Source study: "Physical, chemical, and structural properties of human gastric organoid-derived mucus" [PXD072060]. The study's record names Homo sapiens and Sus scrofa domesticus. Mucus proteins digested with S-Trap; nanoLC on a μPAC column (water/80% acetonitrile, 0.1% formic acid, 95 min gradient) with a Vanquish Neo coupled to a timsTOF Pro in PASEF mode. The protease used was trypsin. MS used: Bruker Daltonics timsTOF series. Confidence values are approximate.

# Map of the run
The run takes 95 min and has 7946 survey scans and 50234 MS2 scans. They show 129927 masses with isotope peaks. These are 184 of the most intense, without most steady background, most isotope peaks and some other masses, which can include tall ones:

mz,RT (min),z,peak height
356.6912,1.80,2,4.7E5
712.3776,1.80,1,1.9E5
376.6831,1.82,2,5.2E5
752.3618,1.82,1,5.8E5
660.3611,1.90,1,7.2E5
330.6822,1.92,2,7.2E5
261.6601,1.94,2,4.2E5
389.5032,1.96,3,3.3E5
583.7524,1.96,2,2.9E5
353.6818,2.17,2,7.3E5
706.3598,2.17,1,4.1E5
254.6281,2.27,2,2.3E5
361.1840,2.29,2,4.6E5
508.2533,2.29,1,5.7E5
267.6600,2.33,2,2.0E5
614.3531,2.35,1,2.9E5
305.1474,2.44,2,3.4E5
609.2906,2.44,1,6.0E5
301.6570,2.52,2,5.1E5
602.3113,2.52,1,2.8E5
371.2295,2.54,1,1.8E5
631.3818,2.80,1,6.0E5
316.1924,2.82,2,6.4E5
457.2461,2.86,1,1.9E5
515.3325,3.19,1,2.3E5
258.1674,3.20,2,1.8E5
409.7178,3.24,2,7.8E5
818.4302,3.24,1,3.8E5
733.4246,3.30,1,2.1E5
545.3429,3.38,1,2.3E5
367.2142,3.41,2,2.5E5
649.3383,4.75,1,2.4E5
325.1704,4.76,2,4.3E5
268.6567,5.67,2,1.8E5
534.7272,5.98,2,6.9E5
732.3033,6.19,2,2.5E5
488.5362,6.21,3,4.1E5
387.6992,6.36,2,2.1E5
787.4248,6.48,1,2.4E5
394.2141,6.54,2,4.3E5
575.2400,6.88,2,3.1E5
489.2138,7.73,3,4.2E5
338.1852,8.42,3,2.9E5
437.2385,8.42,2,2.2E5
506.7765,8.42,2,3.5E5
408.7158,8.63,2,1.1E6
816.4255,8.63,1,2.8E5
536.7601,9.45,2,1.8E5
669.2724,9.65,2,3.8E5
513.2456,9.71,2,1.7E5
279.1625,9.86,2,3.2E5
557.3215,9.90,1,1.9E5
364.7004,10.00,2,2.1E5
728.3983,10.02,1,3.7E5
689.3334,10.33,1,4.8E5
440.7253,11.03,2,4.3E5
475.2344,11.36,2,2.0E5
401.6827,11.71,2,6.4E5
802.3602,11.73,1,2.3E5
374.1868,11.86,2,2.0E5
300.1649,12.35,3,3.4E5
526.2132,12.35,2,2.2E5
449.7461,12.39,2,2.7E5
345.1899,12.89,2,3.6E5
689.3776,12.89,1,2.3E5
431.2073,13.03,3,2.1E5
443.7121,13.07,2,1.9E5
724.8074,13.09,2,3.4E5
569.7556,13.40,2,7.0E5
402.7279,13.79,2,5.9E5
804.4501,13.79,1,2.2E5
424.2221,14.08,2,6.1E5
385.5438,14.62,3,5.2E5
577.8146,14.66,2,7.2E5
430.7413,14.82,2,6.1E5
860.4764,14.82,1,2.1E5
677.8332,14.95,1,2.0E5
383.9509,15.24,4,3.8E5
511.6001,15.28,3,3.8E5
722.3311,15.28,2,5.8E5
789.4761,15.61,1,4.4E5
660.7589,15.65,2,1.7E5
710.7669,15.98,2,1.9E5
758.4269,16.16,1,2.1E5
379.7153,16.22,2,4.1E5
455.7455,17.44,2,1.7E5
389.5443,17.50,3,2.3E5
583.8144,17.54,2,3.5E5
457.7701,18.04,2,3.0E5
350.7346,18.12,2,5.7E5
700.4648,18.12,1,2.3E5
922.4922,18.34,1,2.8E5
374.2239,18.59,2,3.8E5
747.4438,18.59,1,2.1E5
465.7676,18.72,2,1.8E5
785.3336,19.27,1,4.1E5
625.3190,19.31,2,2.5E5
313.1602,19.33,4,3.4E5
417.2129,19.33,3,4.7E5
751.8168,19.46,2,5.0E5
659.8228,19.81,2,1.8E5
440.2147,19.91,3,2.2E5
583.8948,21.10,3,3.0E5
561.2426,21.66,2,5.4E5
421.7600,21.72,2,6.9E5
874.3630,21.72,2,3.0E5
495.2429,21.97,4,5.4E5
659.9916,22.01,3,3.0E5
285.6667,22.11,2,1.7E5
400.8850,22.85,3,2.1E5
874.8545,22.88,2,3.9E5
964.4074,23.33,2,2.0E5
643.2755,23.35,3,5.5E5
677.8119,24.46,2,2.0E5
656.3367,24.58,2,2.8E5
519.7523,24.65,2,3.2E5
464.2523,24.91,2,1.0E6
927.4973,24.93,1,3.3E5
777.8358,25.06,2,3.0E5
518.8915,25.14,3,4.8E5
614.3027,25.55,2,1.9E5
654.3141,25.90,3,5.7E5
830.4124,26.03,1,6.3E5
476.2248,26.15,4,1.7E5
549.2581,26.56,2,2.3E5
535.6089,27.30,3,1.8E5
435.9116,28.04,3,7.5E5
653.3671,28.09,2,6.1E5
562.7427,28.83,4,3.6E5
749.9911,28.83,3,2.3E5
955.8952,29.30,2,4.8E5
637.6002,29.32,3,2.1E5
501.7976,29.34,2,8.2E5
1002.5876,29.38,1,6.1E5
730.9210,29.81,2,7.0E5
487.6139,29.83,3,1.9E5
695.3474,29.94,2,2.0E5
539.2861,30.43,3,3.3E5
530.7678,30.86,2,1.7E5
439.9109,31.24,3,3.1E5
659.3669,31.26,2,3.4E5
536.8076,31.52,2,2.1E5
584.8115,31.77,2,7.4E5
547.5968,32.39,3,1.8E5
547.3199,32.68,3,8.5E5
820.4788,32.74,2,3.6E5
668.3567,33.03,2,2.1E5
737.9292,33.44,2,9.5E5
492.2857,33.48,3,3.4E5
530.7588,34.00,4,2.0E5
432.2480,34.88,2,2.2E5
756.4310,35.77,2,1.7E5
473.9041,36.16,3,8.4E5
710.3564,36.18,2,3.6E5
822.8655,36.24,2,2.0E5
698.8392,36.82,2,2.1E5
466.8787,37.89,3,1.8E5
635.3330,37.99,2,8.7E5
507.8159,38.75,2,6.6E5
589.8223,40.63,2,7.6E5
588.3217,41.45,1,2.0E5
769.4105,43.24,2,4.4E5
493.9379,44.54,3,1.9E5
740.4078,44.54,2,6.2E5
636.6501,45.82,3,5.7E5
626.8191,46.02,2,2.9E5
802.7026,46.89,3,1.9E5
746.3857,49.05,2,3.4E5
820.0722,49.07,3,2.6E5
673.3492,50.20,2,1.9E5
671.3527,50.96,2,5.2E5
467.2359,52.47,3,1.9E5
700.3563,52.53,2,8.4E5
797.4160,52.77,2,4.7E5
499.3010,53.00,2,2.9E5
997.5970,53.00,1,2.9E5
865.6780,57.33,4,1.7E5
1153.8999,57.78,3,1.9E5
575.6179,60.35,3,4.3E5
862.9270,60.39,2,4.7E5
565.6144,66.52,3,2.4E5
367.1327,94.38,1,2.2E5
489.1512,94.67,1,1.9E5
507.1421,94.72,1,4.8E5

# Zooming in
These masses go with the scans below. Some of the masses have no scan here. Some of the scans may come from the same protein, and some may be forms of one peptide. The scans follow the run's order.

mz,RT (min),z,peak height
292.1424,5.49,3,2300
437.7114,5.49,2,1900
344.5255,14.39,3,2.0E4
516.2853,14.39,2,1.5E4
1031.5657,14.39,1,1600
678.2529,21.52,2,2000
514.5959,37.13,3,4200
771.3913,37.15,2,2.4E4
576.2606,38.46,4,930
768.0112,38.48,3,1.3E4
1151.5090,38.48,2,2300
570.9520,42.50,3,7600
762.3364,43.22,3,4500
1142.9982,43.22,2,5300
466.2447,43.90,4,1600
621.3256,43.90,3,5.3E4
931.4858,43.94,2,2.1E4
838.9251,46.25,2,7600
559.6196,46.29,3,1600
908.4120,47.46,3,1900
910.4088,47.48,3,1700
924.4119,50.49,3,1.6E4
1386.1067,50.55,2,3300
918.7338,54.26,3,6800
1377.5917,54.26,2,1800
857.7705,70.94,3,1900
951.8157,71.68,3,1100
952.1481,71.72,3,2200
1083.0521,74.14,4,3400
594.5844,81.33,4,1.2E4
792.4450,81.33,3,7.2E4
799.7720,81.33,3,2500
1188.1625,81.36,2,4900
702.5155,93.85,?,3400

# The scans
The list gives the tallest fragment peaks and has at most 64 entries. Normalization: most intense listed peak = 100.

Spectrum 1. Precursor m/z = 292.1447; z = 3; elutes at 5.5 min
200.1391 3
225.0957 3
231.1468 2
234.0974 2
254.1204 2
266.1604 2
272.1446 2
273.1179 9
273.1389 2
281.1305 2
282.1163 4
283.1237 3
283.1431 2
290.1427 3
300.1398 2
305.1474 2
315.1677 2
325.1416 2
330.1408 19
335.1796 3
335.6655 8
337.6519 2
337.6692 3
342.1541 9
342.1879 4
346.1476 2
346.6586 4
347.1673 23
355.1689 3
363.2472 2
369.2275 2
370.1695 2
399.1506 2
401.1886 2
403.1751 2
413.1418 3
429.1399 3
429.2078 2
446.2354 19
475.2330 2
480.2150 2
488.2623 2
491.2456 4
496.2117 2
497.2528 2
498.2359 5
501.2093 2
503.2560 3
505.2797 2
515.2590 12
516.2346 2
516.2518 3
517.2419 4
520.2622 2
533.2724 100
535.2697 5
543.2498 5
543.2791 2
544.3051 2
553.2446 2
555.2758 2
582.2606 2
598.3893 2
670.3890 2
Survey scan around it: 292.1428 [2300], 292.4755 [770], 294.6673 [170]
Ranking:
* FGHSVGDR, probability 0.99
From: Inter-alpha-trypsin inhibitor heavy chain H4 (ITIH4, Q3T052, Bos taurus), a common contaminant
Fragment assignments: 225.0957 [internal HS]; 273.1179 [y2-NH3+]; 282.1163 [internal GHS]; 290.1427 [y2+]; 330.1408 [y3-NH3+]; 335.6655 [y6++]; 342.1541 [b3+]; 347.1673 [y3+]; 355.1689 [y7-H2O++]; 429.2078 [y4-NH3+]; 446.2354 [y4+]; 515.2590 [y5-H2O+]; 516.2346 [y5-NH3+]; 533.2724 [y5+]

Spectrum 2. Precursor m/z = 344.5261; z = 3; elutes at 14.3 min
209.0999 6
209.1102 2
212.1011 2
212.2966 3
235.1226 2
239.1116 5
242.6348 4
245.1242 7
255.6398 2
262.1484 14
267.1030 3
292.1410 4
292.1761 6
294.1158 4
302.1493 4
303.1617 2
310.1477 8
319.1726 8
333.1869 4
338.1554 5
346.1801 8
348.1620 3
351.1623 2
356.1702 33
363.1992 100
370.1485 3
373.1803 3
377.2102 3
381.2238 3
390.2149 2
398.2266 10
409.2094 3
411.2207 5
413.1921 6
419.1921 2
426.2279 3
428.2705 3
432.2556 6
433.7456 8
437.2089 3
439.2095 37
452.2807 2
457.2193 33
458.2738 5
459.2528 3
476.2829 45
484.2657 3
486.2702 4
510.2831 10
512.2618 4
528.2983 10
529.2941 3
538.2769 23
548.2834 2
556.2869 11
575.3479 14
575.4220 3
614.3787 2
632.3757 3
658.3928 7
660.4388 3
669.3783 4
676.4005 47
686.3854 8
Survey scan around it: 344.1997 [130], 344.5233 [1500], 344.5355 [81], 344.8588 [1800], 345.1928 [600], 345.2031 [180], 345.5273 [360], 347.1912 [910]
Ranking:
* FAHTVITSR, probability 0.99
From: Inter-alpha-trypsin inhibitor heavy chain H4 (ITIH4, Q3T052, Bos taurus), a common contaminant
Fragment assignments: 239.1116 [internal HT]; 245.1242 [y2-NH3+]; 262.1484 [y2+]; 338.1554 [b3-H2O+]; 356.1702 [b3+]; 363.1992 [y3+]; 398.2266 [y7-H2O++]; 433.7456 [y8-H2O++]; 439.2095 [b4-H2O+]; 457.2193 [b4+]; 458.2738 [y4-H2O+]; 459.2528 [y4-NH3+]; 476.2829 [y4+]; 538.2769 [b5-H2O+]; 556.2869 [b5+]; 575.3479 [y5+]; 658.3928 [y6-H2O+]; 669.3783 [b6+]; 676.4005 [y6+]

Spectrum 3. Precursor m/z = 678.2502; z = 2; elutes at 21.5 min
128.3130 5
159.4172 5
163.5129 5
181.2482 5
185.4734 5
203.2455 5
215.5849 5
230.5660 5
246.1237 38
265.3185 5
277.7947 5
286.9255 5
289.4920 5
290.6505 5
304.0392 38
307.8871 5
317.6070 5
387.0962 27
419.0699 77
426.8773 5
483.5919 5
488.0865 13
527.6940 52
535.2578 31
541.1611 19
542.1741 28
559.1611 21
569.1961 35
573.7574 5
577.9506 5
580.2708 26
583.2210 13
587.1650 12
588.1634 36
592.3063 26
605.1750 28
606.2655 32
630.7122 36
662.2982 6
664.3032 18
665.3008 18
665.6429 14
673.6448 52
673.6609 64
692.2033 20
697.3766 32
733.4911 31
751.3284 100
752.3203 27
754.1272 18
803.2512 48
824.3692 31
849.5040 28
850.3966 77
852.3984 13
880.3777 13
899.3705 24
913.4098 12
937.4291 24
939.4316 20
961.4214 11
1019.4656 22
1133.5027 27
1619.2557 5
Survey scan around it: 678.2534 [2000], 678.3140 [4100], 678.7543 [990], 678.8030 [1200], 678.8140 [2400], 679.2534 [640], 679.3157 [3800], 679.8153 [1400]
Ranking:
* C[+39.9949]C[+57.0215]DSVSEDC[+57.0215]IK, probability 0.90
From: Vitamin D-binding protein (GC, Q3MHN5, Bos taurus), a common contaminant
Fragment assignments: 304.0392 [b2+]; 419.0699 [b3+]; 488.0865 [b4-H2O+]; 535.2578 [y4+]; 587.1650 [b5-H2O+]; 605.1750 [b5+]; 664.3032 [y5+]; 692.2033 [b6+]; 751.3284 [y6+]; 850.3966 [y7+]; 937.4291 [y8+]

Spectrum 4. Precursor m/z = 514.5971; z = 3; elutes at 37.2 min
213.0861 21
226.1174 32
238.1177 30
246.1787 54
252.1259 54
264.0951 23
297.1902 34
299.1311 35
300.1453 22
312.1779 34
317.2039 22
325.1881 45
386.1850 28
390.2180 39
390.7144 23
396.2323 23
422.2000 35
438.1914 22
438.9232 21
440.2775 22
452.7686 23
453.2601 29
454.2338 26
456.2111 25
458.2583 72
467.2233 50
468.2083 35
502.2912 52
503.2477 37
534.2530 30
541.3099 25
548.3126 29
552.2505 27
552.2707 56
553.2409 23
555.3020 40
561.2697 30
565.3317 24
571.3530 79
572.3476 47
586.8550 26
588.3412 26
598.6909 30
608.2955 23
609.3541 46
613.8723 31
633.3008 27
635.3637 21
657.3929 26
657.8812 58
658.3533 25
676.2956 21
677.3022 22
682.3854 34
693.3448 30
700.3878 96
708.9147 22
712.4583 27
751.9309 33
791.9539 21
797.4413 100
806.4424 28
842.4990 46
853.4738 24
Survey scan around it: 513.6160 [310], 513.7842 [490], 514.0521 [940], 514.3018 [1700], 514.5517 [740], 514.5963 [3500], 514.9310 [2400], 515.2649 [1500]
Ranking:
* FMPASPNPELPDVK, probability 0.90
From: Vitamin D-binding protein (GC, Q3MHN5, Bos taurus), a common contaminant
Fragment assignments: 246.1787 [y2+]; 390.2180 [y7-H2O++]; 390.7144 [y7-NH3++]; 458.2583 [y4+]; 467.2233 [internal PASPN]; 552.2707 [internal PELPD]; 571.3530 [y5+]; 682.3854 [y6-H2O+]; 700.3878 [y6+]; 797.4413 [y7+]

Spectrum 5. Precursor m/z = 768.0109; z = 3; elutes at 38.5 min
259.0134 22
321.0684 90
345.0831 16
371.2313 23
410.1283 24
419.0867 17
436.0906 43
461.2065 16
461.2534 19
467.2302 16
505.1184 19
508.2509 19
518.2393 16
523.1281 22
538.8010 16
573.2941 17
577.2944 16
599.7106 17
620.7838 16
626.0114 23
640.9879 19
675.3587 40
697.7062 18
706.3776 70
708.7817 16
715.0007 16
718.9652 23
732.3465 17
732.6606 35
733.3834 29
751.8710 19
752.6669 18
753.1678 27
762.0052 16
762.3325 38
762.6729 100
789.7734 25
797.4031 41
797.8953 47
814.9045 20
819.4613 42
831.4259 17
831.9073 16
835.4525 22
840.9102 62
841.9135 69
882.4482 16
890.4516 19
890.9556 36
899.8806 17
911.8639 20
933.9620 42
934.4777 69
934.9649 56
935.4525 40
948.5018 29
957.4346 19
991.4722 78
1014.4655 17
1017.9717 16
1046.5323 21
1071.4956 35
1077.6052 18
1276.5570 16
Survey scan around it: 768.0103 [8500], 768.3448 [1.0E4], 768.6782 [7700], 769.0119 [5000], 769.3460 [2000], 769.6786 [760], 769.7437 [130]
Ranking:
* C[+57.0215]C[+57.0215]DSVSEDC[+57.0215]IKELPEYAVK, probability 0.99
From: Vitamin D-binding protein (GC, Q3MHN5, Bos taurus), a common contaminant
Fragment assignments: 321.0684 [b2+]; 371.2313 [internal IKE]; 436.0906 [b3+]; 461.2065 [internal PEYA]; 505.1184 [b4-H2O+]; 523.1281 [b4+]; 538.8010 [y9++]; 675.3587 [y11++]; 706.3776 [y6+]; 762.0052 [precursor-H2O+++]; 762.3325 [precursor-NH3+++]; 762.6729 [precursor-NH3+++ isotope]; 797.4031 [y13++]; 819.4613 [y7+]; 831.9073 [y14-H2O++]; 840.9102 [y14++]; 890.4516 [y15++]; 890.9556 [y15++ isotope]; 911.8639 [b15++]; 933.9620 [y16++]; 948.5018 [y8+]; 991.4722 [y17++]; 1071.4956 [y18++]

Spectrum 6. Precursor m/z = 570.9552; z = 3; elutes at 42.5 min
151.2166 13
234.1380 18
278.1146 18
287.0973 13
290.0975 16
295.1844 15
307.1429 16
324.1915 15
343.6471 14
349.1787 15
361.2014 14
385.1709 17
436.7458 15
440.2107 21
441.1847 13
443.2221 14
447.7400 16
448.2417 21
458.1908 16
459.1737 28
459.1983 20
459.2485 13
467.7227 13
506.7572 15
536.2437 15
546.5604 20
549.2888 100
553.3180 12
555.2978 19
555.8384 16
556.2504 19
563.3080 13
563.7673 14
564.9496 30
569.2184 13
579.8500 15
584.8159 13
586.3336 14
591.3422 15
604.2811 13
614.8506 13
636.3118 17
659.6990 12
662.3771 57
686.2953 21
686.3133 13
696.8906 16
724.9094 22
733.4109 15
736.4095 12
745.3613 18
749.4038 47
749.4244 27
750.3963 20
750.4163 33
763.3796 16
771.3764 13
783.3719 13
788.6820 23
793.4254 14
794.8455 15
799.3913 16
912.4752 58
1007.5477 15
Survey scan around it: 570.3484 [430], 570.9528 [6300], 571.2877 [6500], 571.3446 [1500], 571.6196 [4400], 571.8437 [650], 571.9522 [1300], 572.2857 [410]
Ranking:
* VQN[+0.9840]DIDIYSLTVDSK, probability 0.60
* VQ[+0.9840]NDIDIYSLTVDSK, probability 0.40
From: Inter-alpha-trypsin inhibitor heavy chain H4 (ITIH4, Q3T052, Bos taurus), a common contaminant
Fragment assignments (best match): 349.1787 [y3+]; 447.7400 [y8-H2O++]; 448.2417 [y4+]; 458.1908 [b4+]; 459.1737 [internal N[+0.9840]DID]; 549.2888 [y5+]; 564.9496 [precursor-H2O+++]; 662.3771 [y6+]; 686.2953 [b6+]; 749.4038 [y7+]; 799.3913 [b7+]; 912.4752 [y8+]; 1007.5477 [y9-H2O+]

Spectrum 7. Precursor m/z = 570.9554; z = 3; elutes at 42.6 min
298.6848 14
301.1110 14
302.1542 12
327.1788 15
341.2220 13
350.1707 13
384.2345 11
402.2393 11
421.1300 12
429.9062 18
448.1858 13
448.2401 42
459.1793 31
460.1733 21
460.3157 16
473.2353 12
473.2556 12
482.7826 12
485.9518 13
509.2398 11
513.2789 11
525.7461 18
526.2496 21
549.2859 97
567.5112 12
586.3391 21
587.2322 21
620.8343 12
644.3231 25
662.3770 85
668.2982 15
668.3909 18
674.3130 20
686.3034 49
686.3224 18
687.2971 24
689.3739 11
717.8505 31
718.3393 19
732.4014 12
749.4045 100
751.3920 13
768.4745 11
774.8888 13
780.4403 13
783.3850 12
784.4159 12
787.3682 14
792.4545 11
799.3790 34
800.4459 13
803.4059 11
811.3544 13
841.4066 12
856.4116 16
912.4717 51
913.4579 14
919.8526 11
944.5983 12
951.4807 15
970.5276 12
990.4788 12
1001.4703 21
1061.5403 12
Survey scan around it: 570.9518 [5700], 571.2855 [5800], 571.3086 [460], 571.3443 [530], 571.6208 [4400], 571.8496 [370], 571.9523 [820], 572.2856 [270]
Ranking:
* VQN[+0.9840]DIDIYSLTVDSK, probability 0.55
* VQ[+0.9840]NDIDIYSLTVDSK, probability 0.35
From: Inter-alpha-trypsin inhibitor heavy chain H4 (ITIH4, Q3T052, Bos taurus), a common contaminant
Fragment assignments (best match): 448.2401 [y4+]; 513.2789 [y9++]; 549.2859 [y5+]; 662.3770 [y6+]; 668.2982 [b6-H2O+]; 686.3034 [b6+]; 749.4045 [y7+]; 799.3790 [b7+]; 912.4717 [y8+]

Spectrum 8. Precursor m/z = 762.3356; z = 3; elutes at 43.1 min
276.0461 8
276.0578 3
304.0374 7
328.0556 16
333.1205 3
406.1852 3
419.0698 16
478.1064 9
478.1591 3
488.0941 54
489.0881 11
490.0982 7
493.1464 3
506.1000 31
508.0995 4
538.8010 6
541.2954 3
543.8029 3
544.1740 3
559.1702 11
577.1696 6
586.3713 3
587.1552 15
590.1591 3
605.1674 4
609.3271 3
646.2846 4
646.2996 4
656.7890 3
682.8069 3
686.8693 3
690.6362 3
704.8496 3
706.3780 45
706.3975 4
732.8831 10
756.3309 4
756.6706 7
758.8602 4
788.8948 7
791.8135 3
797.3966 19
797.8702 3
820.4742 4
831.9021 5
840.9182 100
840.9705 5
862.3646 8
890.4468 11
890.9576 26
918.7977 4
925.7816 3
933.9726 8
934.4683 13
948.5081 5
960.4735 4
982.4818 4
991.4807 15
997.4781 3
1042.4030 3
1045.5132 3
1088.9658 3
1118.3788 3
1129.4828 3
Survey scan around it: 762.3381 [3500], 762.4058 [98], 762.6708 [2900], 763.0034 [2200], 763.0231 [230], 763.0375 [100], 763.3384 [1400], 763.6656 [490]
Compared with scan 5, this peptide measures about 17.03 Da lighter. Shared peaks include that scan's y6+, y8+, y9++, y13++, y14++, y15++, y16++ and y17++. Moved by the same mass: scan 5's b2+ to 304.0374, b3+ to 419.0698, b4+ to 506.1000.
Ranking:
* C[+39.9949]C[+57.0215]DSVSEDC[+57.0215]IKELPEYAVK, probability 0.90
From: Vitamin D-binding protein (GC, Q3MHN5, Bos taurus), a common contaminant
Fragment assignments: 276.0461 [a2+]; 304.0374 [b2+]; 419.0698 [b3+]; 478.1064 [a4+]; 488.0941 [b4-H2O+]; 506.1000 [b4+]; 538.8010 [y9++]; 587.1552 [b5-H2O+]; 605.1674 [b5+]; 609.3271 [y5+]; 706.3780 [y6+]; 732.8831 [y12++]; 756.3309 [precursor-H2O+++]; 756.6706 [precursor-H2O+++ isotope]; 788.8948 [y13-NH3++]; 797.3966 [y13++]; 831.9021 [y14-H2O++]; 840.9182 [y14++]; 890.4468 [y15++]; 933.9726 [y16++]; 934.4683 [y16++ isotope]; 948.5081 [y8+]; 982.4818 [y17-H2O++]; 991.4807 [y17++]

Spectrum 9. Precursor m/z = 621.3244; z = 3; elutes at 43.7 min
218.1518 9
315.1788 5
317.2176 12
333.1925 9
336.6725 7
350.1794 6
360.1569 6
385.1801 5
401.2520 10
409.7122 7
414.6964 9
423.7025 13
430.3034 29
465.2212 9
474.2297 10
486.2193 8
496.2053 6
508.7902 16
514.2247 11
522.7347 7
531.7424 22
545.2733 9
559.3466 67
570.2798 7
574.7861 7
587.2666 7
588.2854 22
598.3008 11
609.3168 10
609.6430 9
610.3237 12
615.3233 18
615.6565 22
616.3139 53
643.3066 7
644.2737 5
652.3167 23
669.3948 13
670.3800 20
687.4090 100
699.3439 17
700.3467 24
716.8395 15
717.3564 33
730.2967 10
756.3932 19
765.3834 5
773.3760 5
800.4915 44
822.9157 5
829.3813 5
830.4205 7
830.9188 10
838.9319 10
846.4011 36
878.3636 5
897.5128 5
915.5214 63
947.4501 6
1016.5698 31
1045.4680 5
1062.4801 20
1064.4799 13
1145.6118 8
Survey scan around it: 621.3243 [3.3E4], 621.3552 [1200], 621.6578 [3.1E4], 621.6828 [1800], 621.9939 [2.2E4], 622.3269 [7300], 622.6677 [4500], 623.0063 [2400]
Ranking:
* GKFPDATETDLQELVAK, probability 0.99
From: Vitamin D-binding protein (GC, Q3MHN5, Bos taurus), a common contaminant
Fragment assignments: 218.1518 [y2+]; 315.1788 [b3-H2O+]; 317.2176 [y3+]; 333.1925 [b3+]; 350.1794 [b7-H2O++]; 360.1569 [internal FPD]; 414.6964 [b8-H2O++]; 423.7025 [b8++]; 430.3034 [y4+]; 465.2212 [b9-H2O++]; 474.2297 [b9++]; 486.2193 [internal DLQE]; 508.7902 [y9++]; 522.7347 [b10-H2O++]; 531.7424 [b10++]; 545.2733 [b5+]; 559.3466 [y5+]; 588.2854 [b11++]; 598.3008 [b6-H2O+]; 615.3233 [precursor-H2O+++]; 615.6565 [precursor-NH3+++]; 616.3139 [b6+]; 643.3066 [b12-H2O++]; 652.3167 [b12++]; 669.3948 [y6-H2O+]; 670.3800 [y6-NH3+]; 687.4090 [y6+]; 699.3439 [b7-H2O+]; 716.8395 [b13++]; 717.3564 [b7+]; 756.3932 [y14-H2O++]; 765.3834 [y14++]; 773.3760 [b14++]; 800.4915 [y7+]; 822.9157 [b15++]; 829.3813 [b8-NH3+]; 830.4205 [y15-NH3++]; 830.9188 [y15-NH3++ isotope]; 838.9319 [y15++]; 846.4011 [b8+]; 897.5128 [y8-H2O+]; 915.5214 [y8+]; 947.4501 [b9+]; 1016.5698 [y9+]; 1045.4680 [b10-NH3+]; 1062.4801 [b10+]; 1145.6118 [y10+]

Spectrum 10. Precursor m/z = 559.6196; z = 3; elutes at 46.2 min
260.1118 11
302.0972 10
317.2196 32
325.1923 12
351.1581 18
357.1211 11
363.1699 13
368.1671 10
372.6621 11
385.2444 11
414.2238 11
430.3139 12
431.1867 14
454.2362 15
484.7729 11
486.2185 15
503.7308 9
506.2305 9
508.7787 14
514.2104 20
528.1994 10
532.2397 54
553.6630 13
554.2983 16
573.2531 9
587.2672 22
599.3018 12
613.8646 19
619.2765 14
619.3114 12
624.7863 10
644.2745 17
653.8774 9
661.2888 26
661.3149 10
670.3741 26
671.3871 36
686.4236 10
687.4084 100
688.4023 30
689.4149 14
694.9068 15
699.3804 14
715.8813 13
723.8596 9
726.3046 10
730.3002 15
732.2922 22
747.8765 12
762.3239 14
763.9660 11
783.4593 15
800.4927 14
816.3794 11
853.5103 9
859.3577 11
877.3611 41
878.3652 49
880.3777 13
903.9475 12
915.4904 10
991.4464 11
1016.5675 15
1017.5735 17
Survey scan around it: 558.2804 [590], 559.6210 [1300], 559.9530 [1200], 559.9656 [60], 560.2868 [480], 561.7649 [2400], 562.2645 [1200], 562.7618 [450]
Relative to scan 9, this peptide measures about 185.11 Da lighter. The peaks in common include that scan's y3+, y6+, y7+, y9+ and y9++. Moved by the same mass: scan 9's b7+ to 532.2397 (b5+ here), b8+ to 661.2888 (b6+ here), b9+ to 762.3239 (b7+ here), b10+ to 877.3611 (b8+ here).
Ranking:
* FPDATETDLQELVAK, probability 0.98
From: Vitamin D-binding protein (GC, Q3MHN5, Bos taurus), a common contaminant
Fragment assignments: 317.2196 [y3+]; 431.1867 [b4+]; 486.2185 [internal DLQE]; 508.7787 [y9++]; 532.2397 [b5+]; 661.2888 [b6+]; 670.3741 [y6-NH3+]; 687.4084 [y6+]; 762.3239 [b7+]; 783.4593 [y7-NH3+]; 800.4927 [y7+]; 859.3577 [b8-H2O+]; 877.3611 [b8+]; 1016.5675 [y9+]; 1017.5735 [y9+ isotope]

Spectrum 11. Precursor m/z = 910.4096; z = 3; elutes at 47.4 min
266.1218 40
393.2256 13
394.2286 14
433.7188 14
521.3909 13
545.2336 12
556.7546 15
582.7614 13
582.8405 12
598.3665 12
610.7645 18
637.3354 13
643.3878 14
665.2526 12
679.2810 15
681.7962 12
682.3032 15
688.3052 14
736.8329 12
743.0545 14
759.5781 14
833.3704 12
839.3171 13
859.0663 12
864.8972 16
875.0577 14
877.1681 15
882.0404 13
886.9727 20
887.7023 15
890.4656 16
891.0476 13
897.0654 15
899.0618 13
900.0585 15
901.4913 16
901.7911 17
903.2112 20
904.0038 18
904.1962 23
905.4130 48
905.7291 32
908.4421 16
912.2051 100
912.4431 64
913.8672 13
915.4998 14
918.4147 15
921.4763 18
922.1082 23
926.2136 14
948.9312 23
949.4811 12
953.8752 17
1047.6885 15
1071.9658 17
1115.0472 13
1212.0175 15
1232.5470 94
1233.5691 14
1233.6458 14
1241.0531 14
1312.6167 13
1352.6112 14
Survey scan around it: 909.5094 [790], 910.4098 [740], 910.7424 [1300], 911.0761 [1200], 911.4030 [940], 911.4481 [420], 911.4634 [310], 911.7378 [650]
Ranking: unknown

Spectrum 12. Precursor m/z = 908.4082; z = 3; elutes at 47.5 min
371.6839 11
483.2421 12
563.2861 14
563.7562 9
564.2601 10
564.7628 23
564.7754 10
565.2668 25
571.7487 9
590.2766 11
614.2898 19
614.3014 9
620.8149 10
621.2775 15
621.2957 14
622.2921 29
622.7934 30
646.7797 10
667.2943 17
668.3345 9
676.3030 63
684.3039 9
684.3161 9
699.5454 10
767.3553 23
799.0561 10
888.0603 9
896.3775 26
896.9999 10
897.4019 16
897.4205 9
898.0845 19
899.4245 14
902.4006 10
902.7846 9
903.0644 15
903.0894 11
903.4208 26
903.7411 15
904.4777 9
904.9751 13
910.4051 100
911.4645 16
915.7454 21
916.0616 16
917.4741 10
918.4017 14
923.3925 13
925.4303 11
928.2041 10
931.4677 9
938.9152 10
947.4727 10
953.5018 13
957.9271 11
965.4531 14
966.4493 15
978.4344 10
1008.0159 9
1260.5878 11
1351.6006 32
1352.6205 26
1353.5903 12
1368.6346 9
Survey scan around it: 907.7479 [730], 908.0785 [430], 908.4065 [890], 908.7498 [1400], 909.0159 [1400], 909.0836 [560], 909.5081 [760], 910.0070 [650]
Ranking: no confident match

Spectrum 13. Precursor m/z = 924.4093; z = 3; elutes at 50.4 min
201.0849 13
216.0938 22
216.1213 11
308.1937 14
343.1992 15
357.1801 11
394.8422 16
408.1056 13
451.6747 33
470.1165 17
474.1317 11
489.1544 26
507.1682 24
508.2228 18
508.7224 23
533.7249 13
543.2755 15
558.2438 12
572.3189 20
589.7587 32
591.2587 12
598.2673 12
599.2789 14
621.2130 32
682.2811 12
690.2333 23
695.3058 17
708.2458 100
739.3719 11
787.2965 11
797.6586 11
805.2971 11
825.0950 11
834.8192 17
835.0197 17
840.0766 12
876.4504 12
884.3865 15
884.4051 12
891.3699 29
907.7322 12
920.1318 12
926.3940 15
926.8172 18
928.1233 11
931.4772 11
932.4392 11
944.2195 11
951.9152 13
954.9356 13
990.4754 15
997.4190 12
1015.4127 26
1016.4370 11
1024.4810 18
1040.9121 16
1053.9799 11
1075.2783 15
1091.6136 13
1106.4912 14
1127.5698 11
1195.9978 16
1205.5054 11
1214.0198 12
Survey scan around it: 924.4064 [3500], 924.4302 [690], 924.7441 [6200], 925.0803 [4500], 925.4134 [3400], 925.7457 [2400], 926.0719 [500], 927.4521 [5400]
Ranking:
* C[+57.0215]C[+57.0215]SVNSPPLYC[+57.0215]NSEIDAEINTLQS, probability 0.90
From: Vitamin D-binding protein (GC, Q3MHN5, Bos taurus), a common contaminant
Fragment assignments: 343.1992 [internal TLQ]; 357.1801 [internal EIN]; 408.1056 [b3+]; 489.1544 [b4-H2O+]; 507.1682 [b4+]; 621.2130 [b5+]; 690.2333 [b6-H2O+]; 708.2458 [b6+]; 805.2971 [b7+]; 990.4754 [y9+]; 997.4190 [b9-H2O+]

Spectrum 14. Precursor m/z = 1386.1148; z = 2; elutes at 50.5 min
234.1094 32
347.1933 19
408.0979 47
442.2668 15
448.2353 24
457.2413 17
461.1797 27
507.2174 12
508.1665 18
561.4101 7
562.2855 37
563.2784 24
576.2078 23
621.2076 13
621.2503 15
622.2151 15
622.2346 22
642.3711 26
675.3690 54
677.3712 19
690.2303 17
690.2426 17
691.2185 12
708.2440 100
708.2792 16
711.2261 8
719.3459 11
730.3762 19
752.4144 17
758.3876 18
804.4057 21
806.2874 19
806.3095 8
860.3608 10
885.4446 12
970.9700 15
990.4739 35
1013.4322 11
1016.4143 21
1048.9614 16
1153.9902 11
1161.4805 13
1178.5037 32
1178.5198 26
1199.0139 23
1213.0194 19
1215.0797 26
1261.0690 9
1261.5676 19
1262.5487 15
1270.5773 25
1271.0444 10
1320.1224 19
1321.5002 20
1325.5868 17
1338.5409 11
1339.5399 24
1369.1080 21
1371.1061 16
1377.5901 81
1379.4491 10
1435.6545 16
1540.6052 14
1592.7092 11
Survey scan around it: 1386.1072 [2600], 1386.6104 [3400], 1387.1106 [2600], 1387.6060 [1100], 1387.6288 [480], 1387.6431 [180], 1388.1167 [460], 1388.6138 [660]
Same neutral mass as scan 13, in a different charge state and at about the same time. Recurring here: that scan's b3+, b5+, b6+ and y9+.
Ranking:
* C[+57.0215]C[+57.0215]SVNSPPLYC[+57.0215]NSEIDAEINTLQS, probability 0.99
From: Vitamin D-binding protein (GC, Q3MHN5, Bos taurus), a common contaminant
Fragment assignments: 234.1094 [y2+]; 347.1933 [y3+]; 408.0979 [b3+]; 442.2668 [internal INTL]; 448.2353 [y4+]; 457.2413 [internal NTLQ]; 461.1797 [internal C[+57.0215]SVN]; 562.2855 [y5+]; 621.2076 [b5+]; 675.3690 [y6+]; 690.2303 [b6-H2O+]; 691.2185 [b6-NH3+]; 708.2440 [b6+]; 804.4057 [y7+]; 990.4739 [y9+]; 1161.4805 [b10-NH3+]; 1178.5037 [b10+]; 1321.5002 [b11-NH3+]; 1338.5409 [b11+]; 1377.5901 [precursor-NH3++]

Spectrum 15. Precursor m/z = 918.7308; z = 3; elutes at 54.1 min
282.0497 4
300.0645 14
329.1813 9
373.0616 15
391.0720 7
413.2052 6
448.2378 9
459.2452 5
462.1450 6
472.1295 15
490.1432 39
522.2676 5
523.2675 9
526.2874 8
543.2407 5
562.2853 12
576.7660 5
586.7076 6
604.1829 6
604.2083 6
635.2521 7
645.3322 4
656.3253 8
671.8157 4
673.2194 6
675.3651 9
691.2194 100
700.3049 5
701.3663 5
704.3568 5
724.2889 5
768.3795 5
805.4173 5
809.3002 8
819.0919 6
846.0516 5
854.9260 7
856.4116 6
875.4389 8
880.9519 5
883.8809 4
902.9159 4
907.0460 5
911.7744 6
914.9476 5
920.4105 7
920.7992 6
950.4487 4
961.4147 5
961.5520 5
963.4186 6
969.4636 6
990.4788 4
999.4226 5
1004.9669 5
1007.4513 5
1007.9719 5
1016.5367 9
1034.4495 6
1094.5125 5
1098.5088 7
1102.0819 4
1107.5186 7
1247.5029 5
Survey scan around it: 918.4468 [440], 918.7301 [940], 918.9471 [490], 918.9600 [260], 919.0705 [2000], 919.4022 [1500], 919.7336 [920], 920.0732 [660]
Ranking:
* C[+39.9949]C[+57.0215]SVNSPPLYC[+57.0215]NSEIDAEINTLQS, probability 0.40
From: Vitamin D-binding protein (GC, Q3MHN5, Bos taurus), a common contaminant, if the peptide is right
Fragment assignments: 329.1813 [y3-H2O+]; 373.0616 [b3-H2O+]; 391.0720 [b3+]; 448.2378 [y4+]; 462.1450 [a4+]; 472.1295 [b4-H2O+]; 490.1432 [b4+]; 562.2853 [y5+]; 604.1829 [b5+]; 673.2194 [b6-H2O+]; 675.3651 [y6+]; 691.2194 [b6+]; 875.4389 [y8+]; 990.4788 [y9+]

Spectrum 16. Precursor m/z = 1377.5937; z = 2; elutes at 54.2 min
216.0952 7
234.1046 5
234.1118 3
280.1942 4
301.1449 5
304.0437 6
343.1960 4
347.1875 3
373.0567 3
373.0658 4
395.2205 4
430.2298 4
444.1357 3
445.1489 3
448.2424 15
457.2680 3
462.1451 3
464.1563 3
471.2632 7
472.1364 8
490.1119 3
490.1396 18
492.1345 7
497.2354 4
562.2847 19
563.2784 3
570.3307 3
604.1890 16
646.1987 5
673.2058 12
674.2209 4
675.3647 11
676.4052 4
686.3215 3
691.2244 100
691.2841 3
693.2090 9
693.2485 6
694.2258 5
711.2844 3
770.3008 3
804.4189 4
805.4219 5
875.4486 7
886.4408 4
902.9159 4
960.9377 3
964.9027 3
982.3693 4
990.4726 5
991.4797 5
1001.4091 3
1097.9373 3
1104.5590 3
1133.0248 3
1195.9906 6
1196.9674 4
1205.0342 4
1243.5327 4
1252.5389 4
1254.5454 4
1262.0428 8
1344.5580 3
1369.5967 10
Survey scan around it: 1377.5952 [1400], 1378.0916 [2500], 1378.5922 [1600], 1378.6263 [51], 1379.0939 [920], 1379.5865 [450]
Compared with scan 13, the neutral mass is about 17.03 Da lighter. Recurring here: that scan's y9+. Shifted by that mass: scan 13's b4+ to 490.1396, b5+ to 604.1890, b6+ to 691.2244.
Ranking:
* C[+39.9949]C[+57.0215]SVNSPPLYC[+57.0215]NSEIDAEINTLQS, probability 0.90
From: Vitamin D-binding protein (GC, Q3MHN5, Bos taurus), a common contaminant
Fragment assignments: 216.0952 [y2-H2O+]; 234.1118 [y2+]; 304.0437 [b2+]; 343.1960 [internal TLQ]; 347.1875 [y3+]; 373.0658 [b3-H2O+]; 430.2298 [y4-H2O+]; 448.2424 [y4+]; 471.2632 [internal PPLY]; 472.1364 [b4-H2O+]; 490.1396 [b4+]; 562.2847 [y5+]; 604.1890 [b5+]; 673.2058 [b6-H2O+]; 675.3647 [y6+]; 691.2244 [b6+]; 804.4189 [y7+]; 875.4486 [y8+]; 990.4726 [y9+]; 991.4797 [y9+ isotope]

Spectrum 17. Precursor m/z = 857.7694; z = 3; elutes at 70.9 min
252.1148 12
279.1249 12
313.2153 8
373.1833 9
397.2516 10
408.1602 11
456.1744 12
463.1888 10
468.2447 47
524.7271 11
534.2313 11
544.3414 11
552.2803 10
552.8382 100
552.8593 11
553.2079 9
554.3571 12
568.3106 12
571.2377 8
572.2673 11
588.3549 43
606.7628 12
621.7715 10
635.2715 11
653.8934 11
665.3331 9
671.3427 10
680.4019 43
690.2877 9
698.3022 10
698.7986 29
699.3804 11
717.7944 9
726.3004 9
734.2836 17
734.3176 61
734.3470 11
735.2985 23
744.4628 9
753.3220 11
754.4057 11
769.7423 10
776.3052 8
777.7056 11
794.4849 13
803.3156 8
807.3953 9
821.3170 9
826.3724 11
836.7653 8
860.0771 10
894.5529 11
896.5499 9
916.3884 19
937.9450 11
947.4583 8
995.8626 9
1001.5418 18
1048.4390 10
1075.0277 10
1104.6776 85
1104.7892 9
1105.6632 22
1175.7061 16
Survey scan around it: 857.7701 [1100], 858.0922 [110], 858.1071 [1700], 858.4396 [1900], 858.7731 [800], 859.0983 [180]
Ranking:
* FMYEYSINYGQAPLTLLVGYTK, probability 0.90
From: Vitamin D-binding protein (GC, Q3MHN5, Bos taurus), a common contaminant
Fragment assignments: 397.2516 [y7++]; 456.1744 [internal YEY]; 468.2447 [y4+]; 552.8382 [y10++]; 553.2079 [b4-H2O+]; 588.3549 [y11++]; 680.4019 [y6+]; 734.2836 [b5+]; 803.3156 [b6-H2O+]; 821.3170 [b6+]; 916.3884 [b7-H2O+]; 1048.4390 [b8+]; 1104.6776 [y10+]; 1175.7061 [y11+]

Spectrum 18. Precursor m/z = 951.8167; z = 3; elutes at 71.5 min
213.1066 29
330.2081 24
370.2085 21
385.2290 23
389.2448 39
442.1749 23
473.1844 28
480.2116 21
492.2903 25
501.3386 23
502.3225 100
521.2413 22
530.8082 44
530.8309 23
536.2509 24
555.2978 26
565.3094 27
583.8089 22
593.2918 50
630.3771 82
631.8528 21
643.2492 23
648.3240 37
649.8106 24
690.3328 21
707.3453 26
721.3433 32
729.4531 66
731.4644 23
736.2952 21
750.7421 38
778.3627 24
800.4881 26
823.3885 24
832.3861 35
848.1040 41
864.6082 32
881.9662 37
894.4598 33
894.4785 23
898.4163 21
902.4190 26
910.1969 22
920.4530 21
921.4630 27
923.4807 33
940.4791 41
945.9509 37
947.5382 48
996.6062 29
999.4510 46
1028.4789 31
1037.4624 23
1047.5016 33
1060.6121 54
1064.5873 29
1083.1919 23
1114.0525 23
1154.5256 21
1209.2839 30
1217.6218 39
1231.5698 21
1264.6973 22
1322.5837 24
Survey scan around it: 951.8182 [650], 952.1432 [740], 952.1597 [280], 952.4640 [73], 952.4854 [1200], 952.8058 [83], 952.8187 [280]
Ranking:
* SYATGIQAQGGTNINDAMLM[+15.9949]AVQLLEK, probability 0.90
From: Inter-alpha-trypsin inhibitor heavy chain H4 (ITIH4, Q3T052, Bos taurus), a common contaminant
Fragment assignments: 370.2085 [internal GIQA]; 389.2448 [y3+]; 480.2116 [b5+]; 502.3225 [y4+]; 530.8082 [y9++]; 593.2918 [b6+]; 630.3771 [y5+]; 631.8528 [y11++]; 721.3433 [b7+]; 729.4531 [y6+]; 800.4881 [y7+]; 902.4190 [b9-H2O+]; 920.4530 [b9+]; 947.5382 [y8+]; 996.6062 [y9-CH4SO+]; 1060.6121 [y9+]; 1231.5698 [b13-H2O+]

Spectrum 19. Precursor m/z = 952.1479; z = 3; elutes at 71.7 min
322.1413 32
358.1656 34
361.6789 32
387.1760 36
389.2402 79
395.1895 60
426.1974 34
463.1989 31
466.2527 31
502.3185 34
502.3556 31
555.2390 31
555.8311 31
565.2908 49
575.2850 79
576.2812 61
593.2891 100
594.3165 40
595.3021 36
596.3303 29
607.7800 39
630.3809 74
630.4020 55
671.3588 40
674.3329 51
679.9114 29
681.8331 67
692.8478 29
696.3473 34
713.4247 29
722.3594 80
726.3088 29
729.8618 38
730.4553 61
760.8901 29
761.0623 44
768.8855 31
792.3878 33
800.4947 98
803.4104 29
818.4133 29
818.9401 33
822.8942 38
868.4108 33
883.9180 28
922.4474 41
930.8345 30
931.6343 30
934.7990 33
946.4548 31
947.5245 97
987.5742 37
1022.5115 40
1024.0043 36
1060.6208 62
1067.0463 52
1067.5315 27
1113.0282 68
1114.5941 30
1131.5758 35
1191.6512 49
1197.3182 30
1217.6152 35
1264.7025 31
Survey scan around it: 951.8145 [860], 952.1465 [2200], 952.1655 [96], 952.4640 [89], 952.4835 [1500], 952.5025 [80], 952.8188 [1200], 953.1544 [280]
Ranking:
* SYATGIQAQGGTNINDAMLM[+15.9949]AVQLLEK via the M+1 peak, probability 0.65
* SYATGIQAQGGTNIN[+0.9840]DAMLM[+15.9949]AVQLLEK, probability 0.10
* SYATGIQAQGGTN[+0.9840]INDAMLM[+15.9949]AVQLLEK, probability 0.10
From: Inter-alpha-trypsin inhibitor heavy chain H4 (ITIH4, Q3T052, Bos taurus), a common contaminant
Fragment assignments (best match): 322.1413 [b3+]; 389.2402 [y3+]; 502.3185 [y4+]; 575.2850 [b6-H2O+]; 593.2891 [b6+]; 596.3303 [y10++]; 630.3809 [y5+]; 792.3878 [b8+]; 800.4947 [y7+]; 947.5245 [y8+]; 1022.5115 [y19-H2O++]; 1060.6208 [y9+]; 1067.0463 [y20++]; 1191.6512 [y10+]

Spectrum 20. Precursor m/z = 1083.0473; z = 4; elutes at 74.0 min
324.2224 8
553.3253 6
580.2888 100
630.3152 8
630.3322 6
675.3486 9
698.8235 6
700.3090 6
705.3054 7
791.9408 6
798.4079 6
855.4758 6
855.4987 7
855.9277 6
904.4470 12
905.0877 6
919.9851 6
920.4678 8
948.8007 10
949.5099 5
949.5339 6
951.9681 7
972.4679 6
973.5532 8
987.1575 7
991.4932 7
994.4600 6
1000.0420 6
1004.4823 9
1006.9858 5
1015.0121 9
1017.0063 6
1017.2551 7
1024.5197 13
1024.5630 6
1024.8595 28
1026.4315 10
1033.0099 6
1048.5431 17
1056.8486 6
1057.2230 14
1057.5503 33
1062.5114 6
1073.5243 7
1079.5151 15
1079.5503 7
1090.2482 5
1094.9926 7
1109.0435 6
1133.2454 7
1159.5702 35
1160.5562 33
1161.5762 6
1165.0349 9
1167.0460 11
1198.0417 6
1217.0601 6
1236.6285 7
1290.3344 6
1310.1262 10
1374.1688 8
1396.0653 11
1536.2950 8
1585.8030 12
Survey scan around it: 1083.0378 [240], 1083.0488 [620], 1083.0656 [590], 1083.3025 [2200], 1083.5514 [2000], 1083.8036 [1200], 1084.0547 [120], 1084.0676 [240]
Ranking:
* ILDDLSPHDQFDLISFSSEATTWKPLLVPASTENVNEAK via the M+1 peak, probability 0.45
* ILDDLSPHDQ[+0.9840]FDLISFSSEATTWKPLLVPASTENVNEAK, probability 0.30
From: Inter-alpha-trypsin inhibitor heavy chain H4 (ITIH4, Q3T052, Bos taurus), a common contaminant, if the peptide is right
Fragment assignments (best match): 580.2888 [y11++]; 698.8235 [b12++]; 855.4758 [y16++]; 904.4470 [y8+]; 948.8007 [b25+++]; 972.4679 [b17++]; 1006.9858 [b18-H2O++]; 1057.2230 [b28+++]; 1057.5503 [b28+++ isotope]; 1062.5114 [y10+]; 1159.5702 [y11+]; 1217.0601 [b22++]; 1236.6285 [y23++]; 1310.1262 [b23++]; 1374.1688 [b24++]

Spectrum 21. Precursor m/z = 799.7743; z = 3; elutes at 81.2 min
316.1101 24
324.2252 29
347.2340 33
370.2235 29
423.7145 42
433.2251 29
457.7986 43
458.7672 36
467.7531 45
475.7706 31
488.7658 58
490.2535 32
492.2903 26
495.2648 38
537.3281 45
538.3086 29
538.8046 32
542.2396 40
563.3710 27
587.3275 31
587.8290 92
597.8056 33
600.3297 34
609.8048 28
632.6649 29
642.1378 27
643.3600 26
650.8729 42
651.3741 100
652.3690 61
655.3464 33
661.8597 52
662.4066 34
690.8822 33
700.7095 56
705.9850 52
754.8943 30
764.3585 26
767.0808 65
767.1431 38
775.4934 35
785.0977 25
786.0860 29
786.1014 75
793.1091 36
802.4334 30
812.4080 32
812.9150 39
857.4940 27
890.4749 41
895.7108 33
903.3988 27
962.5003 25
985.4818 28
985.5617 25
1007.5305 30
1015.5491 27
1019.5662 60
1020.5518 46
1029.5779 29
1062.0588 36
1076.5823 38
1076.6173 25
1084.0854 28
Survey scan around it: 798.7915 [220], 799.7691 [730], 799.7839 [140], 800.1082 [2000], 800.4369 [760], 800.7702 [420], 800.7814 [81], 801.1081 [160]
Ranking:
* VPTAHLEDVLPLAEDITTILSK + a sodium ion in place of a proton (+21.982 Da) (site open), probability 0.40
From: Vitamin D-binding protein (GC, Q3MHN5, Bos taurus), a common contaminant, if the peptide is right
Fragment assignments: 347.2340 [y3+]; 597.8056 [b11++]; 650.8729 [y12++]; 662.4066 [y6+]; 700.7095 [y19+++]; 775.4934 [y7+]; 1019.5662 [y9+]

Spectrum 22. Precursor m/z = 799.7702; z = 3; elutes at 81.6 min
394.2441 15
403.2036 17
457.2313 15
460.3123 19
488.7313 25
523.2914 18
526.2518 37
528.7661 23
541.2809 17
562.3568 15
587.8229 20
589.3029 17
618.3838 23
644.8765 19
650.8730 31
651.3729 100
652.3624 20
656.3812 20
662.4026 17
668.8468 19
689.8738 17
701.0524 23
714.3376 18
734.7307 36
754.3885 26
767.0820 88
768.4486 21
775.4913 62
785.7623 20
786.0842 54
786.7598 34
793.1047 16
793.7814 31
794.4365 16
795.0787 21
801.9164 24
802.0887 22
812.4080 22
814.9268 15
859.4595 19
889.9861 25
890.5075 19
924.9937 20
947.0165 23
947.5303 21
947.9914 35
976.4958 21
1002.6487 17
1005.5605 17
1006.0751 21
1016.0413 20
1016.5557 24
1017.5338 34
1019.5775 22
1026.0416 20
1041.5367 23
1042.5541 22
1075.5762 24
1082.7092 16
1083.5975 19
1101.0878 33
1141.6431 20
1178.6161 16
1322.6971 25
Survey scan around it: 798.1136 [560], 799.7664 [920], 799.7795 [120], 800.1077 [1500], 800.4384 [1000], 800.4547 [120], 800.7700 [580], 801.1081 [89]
Ranking:
* VPTAHLEDVLPLAEDITTILSK, carrying a sodium ion in place of a proton (+21.982 Da) at an undetermined site, probability 0.40
From: Vitamin D-binding protein (GC, Q3MHN5, Bos taurus), a common contaminant, if the peptide is right
Fragment assignments: 460.3123 [y4+]; 650.8730 [y12++]; 662.4026 [y6+]; 689.8738 [b13++]; 754.3885 [b14++]; 775.4913 [y7+]; 889.9861 [y16++]; 890.5075 [y8+]; 1019.5775 [y9+]; 1026.0416 [b19++]; 1101.0878 [y20++]

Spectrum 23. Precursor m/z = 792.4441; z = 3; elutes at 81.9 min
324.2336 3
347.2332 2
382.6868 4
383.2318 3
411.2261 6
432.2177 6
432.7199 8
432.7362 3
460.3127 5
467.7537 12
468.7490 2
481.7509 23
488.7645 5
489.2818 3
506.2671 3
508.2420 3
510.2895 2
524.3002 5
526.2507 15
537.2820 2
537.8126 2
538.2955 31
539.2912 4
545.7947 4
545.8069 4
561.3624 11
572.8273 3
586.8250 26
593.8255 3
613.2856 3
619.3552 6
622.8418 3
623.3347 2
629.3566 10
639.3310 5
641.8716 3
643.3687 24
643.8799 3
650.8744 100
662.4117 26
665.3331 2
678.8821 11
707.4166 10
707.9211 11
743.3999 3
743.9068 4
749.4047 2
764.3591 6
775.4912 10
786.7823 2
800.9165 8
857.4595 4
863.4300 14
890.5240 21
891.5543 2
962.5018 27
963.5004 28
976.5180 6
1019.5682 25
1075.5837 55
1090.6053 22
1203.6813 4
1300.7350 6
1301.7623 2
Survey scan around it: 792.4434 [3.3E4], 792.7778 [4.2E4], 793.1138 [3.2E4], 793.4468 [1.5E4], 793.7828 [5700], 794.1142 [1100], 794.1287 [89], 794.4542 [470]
Ranking:
* VPTAHLEDVLPLAEDITTILSK, probability 0.99
From: Vitamin D-binding protein (GC, Q3MHN5, Bos taurus), a common contaminant
Fragment assignments: 347.2332 [y3+]; 411.2261 [internal PLAE]; 432.2177 [b8++]; 460.3127 [y4+]; 481.7509 [b9++]; 506.2671 [b5+]; 510.2895 [y9++]; 526.2507 [internal PLAED]; 538.2955 [b10++]; 545.8069 [y10++]; 561.3624 [y5+]; 586.8250 [b11++]; 593.8255 [y11-NH3++]; 619.3552 [b6+]; 641.8716 [y12-H2O++]; 643.3687 [b12++]; 650.8744 [y12++]; 662.4117 [y6+]; 678.8821 [b13++]; 707.4166 [y13++]; 707.9211 [y13++ isotope]; 743.3999 [b14++]; 743.9068 [b14++ isotope]; 775.4912 [y7+]; 800.9165 [b15++]; 857.4595 [b16++]; 863.4300 [b8+]; 890.5240 [y8+]; 962.5018 [b9+]; 963.5004 [b9+ isotope]; 1019.5682 [y9+]; 1075.5837 [b10+]; 1090.6053 [y10+]; 1203.6813 [y11+]; 1300.7350 [y12+]

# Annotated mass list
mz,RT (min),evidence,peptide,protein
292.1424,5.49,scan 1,FGHSVGDR,"ITIH4 of Bos taurus, a contaminant"
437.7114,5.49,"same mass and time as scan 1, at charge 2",FGHSVGDR,"ITIH4 of Bos taurus, a contaminant"
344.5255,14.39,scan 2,FAHTVITSR,"ITIH4 of Bos taurus, a contaminant"
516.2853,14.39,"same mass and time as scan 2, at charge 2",FAHTVITSR,"ITIH4 of Bos taurus, a contaminant"
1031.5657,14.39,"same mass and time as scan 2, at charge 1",FAHTVITSR,"ITIH4 of Bos taurus, a contaminant"
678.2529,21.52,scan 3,C[+39.9949]C[+57.0215]DSVSEDC[+57.0215]IK,"GC of Bos taurus, a contaminant"
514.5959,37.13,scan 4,FMPASPNPELPDVK,"GC of Bos taurus, a contaminant"
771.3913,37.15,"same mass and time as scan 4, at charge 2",FMPASPNPELPDVK,"GC of Bos taurus, a contaminant"
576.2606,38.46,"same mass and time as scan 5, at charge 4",C[+57.0215]C[+57.0215]DSVSEDC[+57.0215]IKELPEYAVK,"GC of Bos taurus, a contaminant"
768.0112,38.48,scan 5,C[+57.0215]C[+57.0215]DSVSEDC[+57.0215]IKELPEYAVK,"GC of Bos taurus, a contaminant"
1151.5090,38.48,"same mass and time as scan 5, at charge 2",C[+57.0215]C[+57.0215]DSVSEDC[+57.0215]IKELPEYAVK,"GC of Bos taurus, a contaminant"
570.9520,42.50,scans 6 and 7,VQN[+0.9840]DIDIYSLTVDSK (site uncertain),"ITIH4 of Bos taurus, a contaminant"
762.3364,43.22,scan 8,C[+39.9949]C[+57.0215]DSVSEDC[+57.0215]IKELPEYAVK,"GC of Bos taurus, a contaminant"
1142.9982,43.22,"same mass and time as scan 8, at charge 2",C[+39.9949]C[+57.0215]DSVSEDC[+57.0215]IKELPEYAVK,"GC of Bos taurus, a contaminant"
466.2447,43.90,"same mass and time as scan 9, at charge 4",GKFPDATETDLQELVAK,"GC of Bos taurus, a contaminant"
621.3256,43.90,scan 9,GKFPDATETDLQELVAK,"GC of Bos taurus, a contaminant"
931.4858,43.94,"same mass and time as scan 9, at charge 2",GKFPDATETDLQELVAK,"GC of Bos taurus, a contaminant"
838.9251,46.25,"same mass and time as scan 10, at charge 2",FPDATETDLQELVAK,"GC of Bos taurus, a contaminant"
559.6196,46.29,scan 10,FPDATETDLQELVAK,"GC of Bos taurus, a contaminant"
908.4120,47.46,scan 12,unknown,-
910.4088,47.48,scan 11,unknown,-
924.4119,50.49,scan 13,C[+57.0215]C[+57.0215]SVNSPPLYC[+57.0215]NSEIDAEINTLQS,"GC of Bos taurus, a contaminant"
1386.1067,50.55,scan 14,C[+57.0215]C[+57.0215]SVNSPPLYC[+57.0215]NSEIDAEINTLQS,"GC of Bos taurus, a contaminant"
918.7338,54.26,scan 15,C[+39.9949]C[+57.0215]SVNSPPLYC[+57.0215]NSEIDAEINTLQS (only a guess),"GC of Bos taurus, a contaminant, if the peptide is right"
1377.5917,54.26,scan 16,C[+39.9949]C[+57.0215]SVNSPPLYC[+57.0215]NSEIDAEINTLQS,"GC of Bos taurus, a contaminant"
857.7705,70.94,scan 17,FMYEYSINYGQAPLTLLVGYTK,"GC of Bos taurus, a contaminant"
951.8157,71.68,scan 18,SYATGIQAQGGTNINDAMLM[+15.9949]AVQLLEK,"ITIH4 of Bos taurus, a contaminant"
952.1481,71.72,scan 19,SYATGIQAQGGTNINDAMLM[+15.9949]AVQLLEK via the M+1 peak (modification uncertain),"ITIH4 of Bos taurus, a contaminant"
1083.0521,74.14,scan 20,ILDDLSPHDQFDLISFSSEATTWKPLLVPASTENVNEAK via the M+1 peak (only a guess),"ITIH4 of Bos taurus, a contaminant, if the peptide is right"
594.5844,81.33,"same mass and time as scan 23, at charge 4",VPTAHLEDVLPLAEDITTILSK,"GC of Bos taurus, a contaminant"
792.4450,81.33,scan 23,VPTAHLEDVLPLAEDITTILSK,"GC of Bos taurus, a contaminant"
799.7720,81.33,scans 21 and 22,"VPTAHLEDVLPLAEDITTILSK, carrying a sodium ion in place of a proton (+21.982 Da) at an undetermined site (only a guess)","GC of Bos taurus, a contaminant, if the peptide is right"
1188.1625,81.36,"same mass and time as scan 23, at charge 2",VPTAHLEDVLPLAEDITTILSK,"GC of Bos taurus, a contaminant"
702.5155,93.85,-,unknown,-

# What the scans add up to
- Scans 1, 2, 6, 7, 18 and 19: 4 peptides of Inter-alpha-trypsin inhibitor heavy chain H4 (ITIH4, Q3T052, Bos taurus), a common contaminant. These scans cover residues 30-44, 49-57, 340-366 and 626-633 of its 916 residues. Scan 20 may belong here too.
- Scans 3, 4, 5, 8, 9, 10, 13, 14, 16, 17 and 23: 8 peptides of Vitamin D-binding protein (GC, Q3MHN5, Bos taurus), a common contaminant. These scans cover residues 159-180, 243-283, 313-326, 427-443 and 451-474 of its 474 residues. Scans 15, 21 and 22 may belong here too.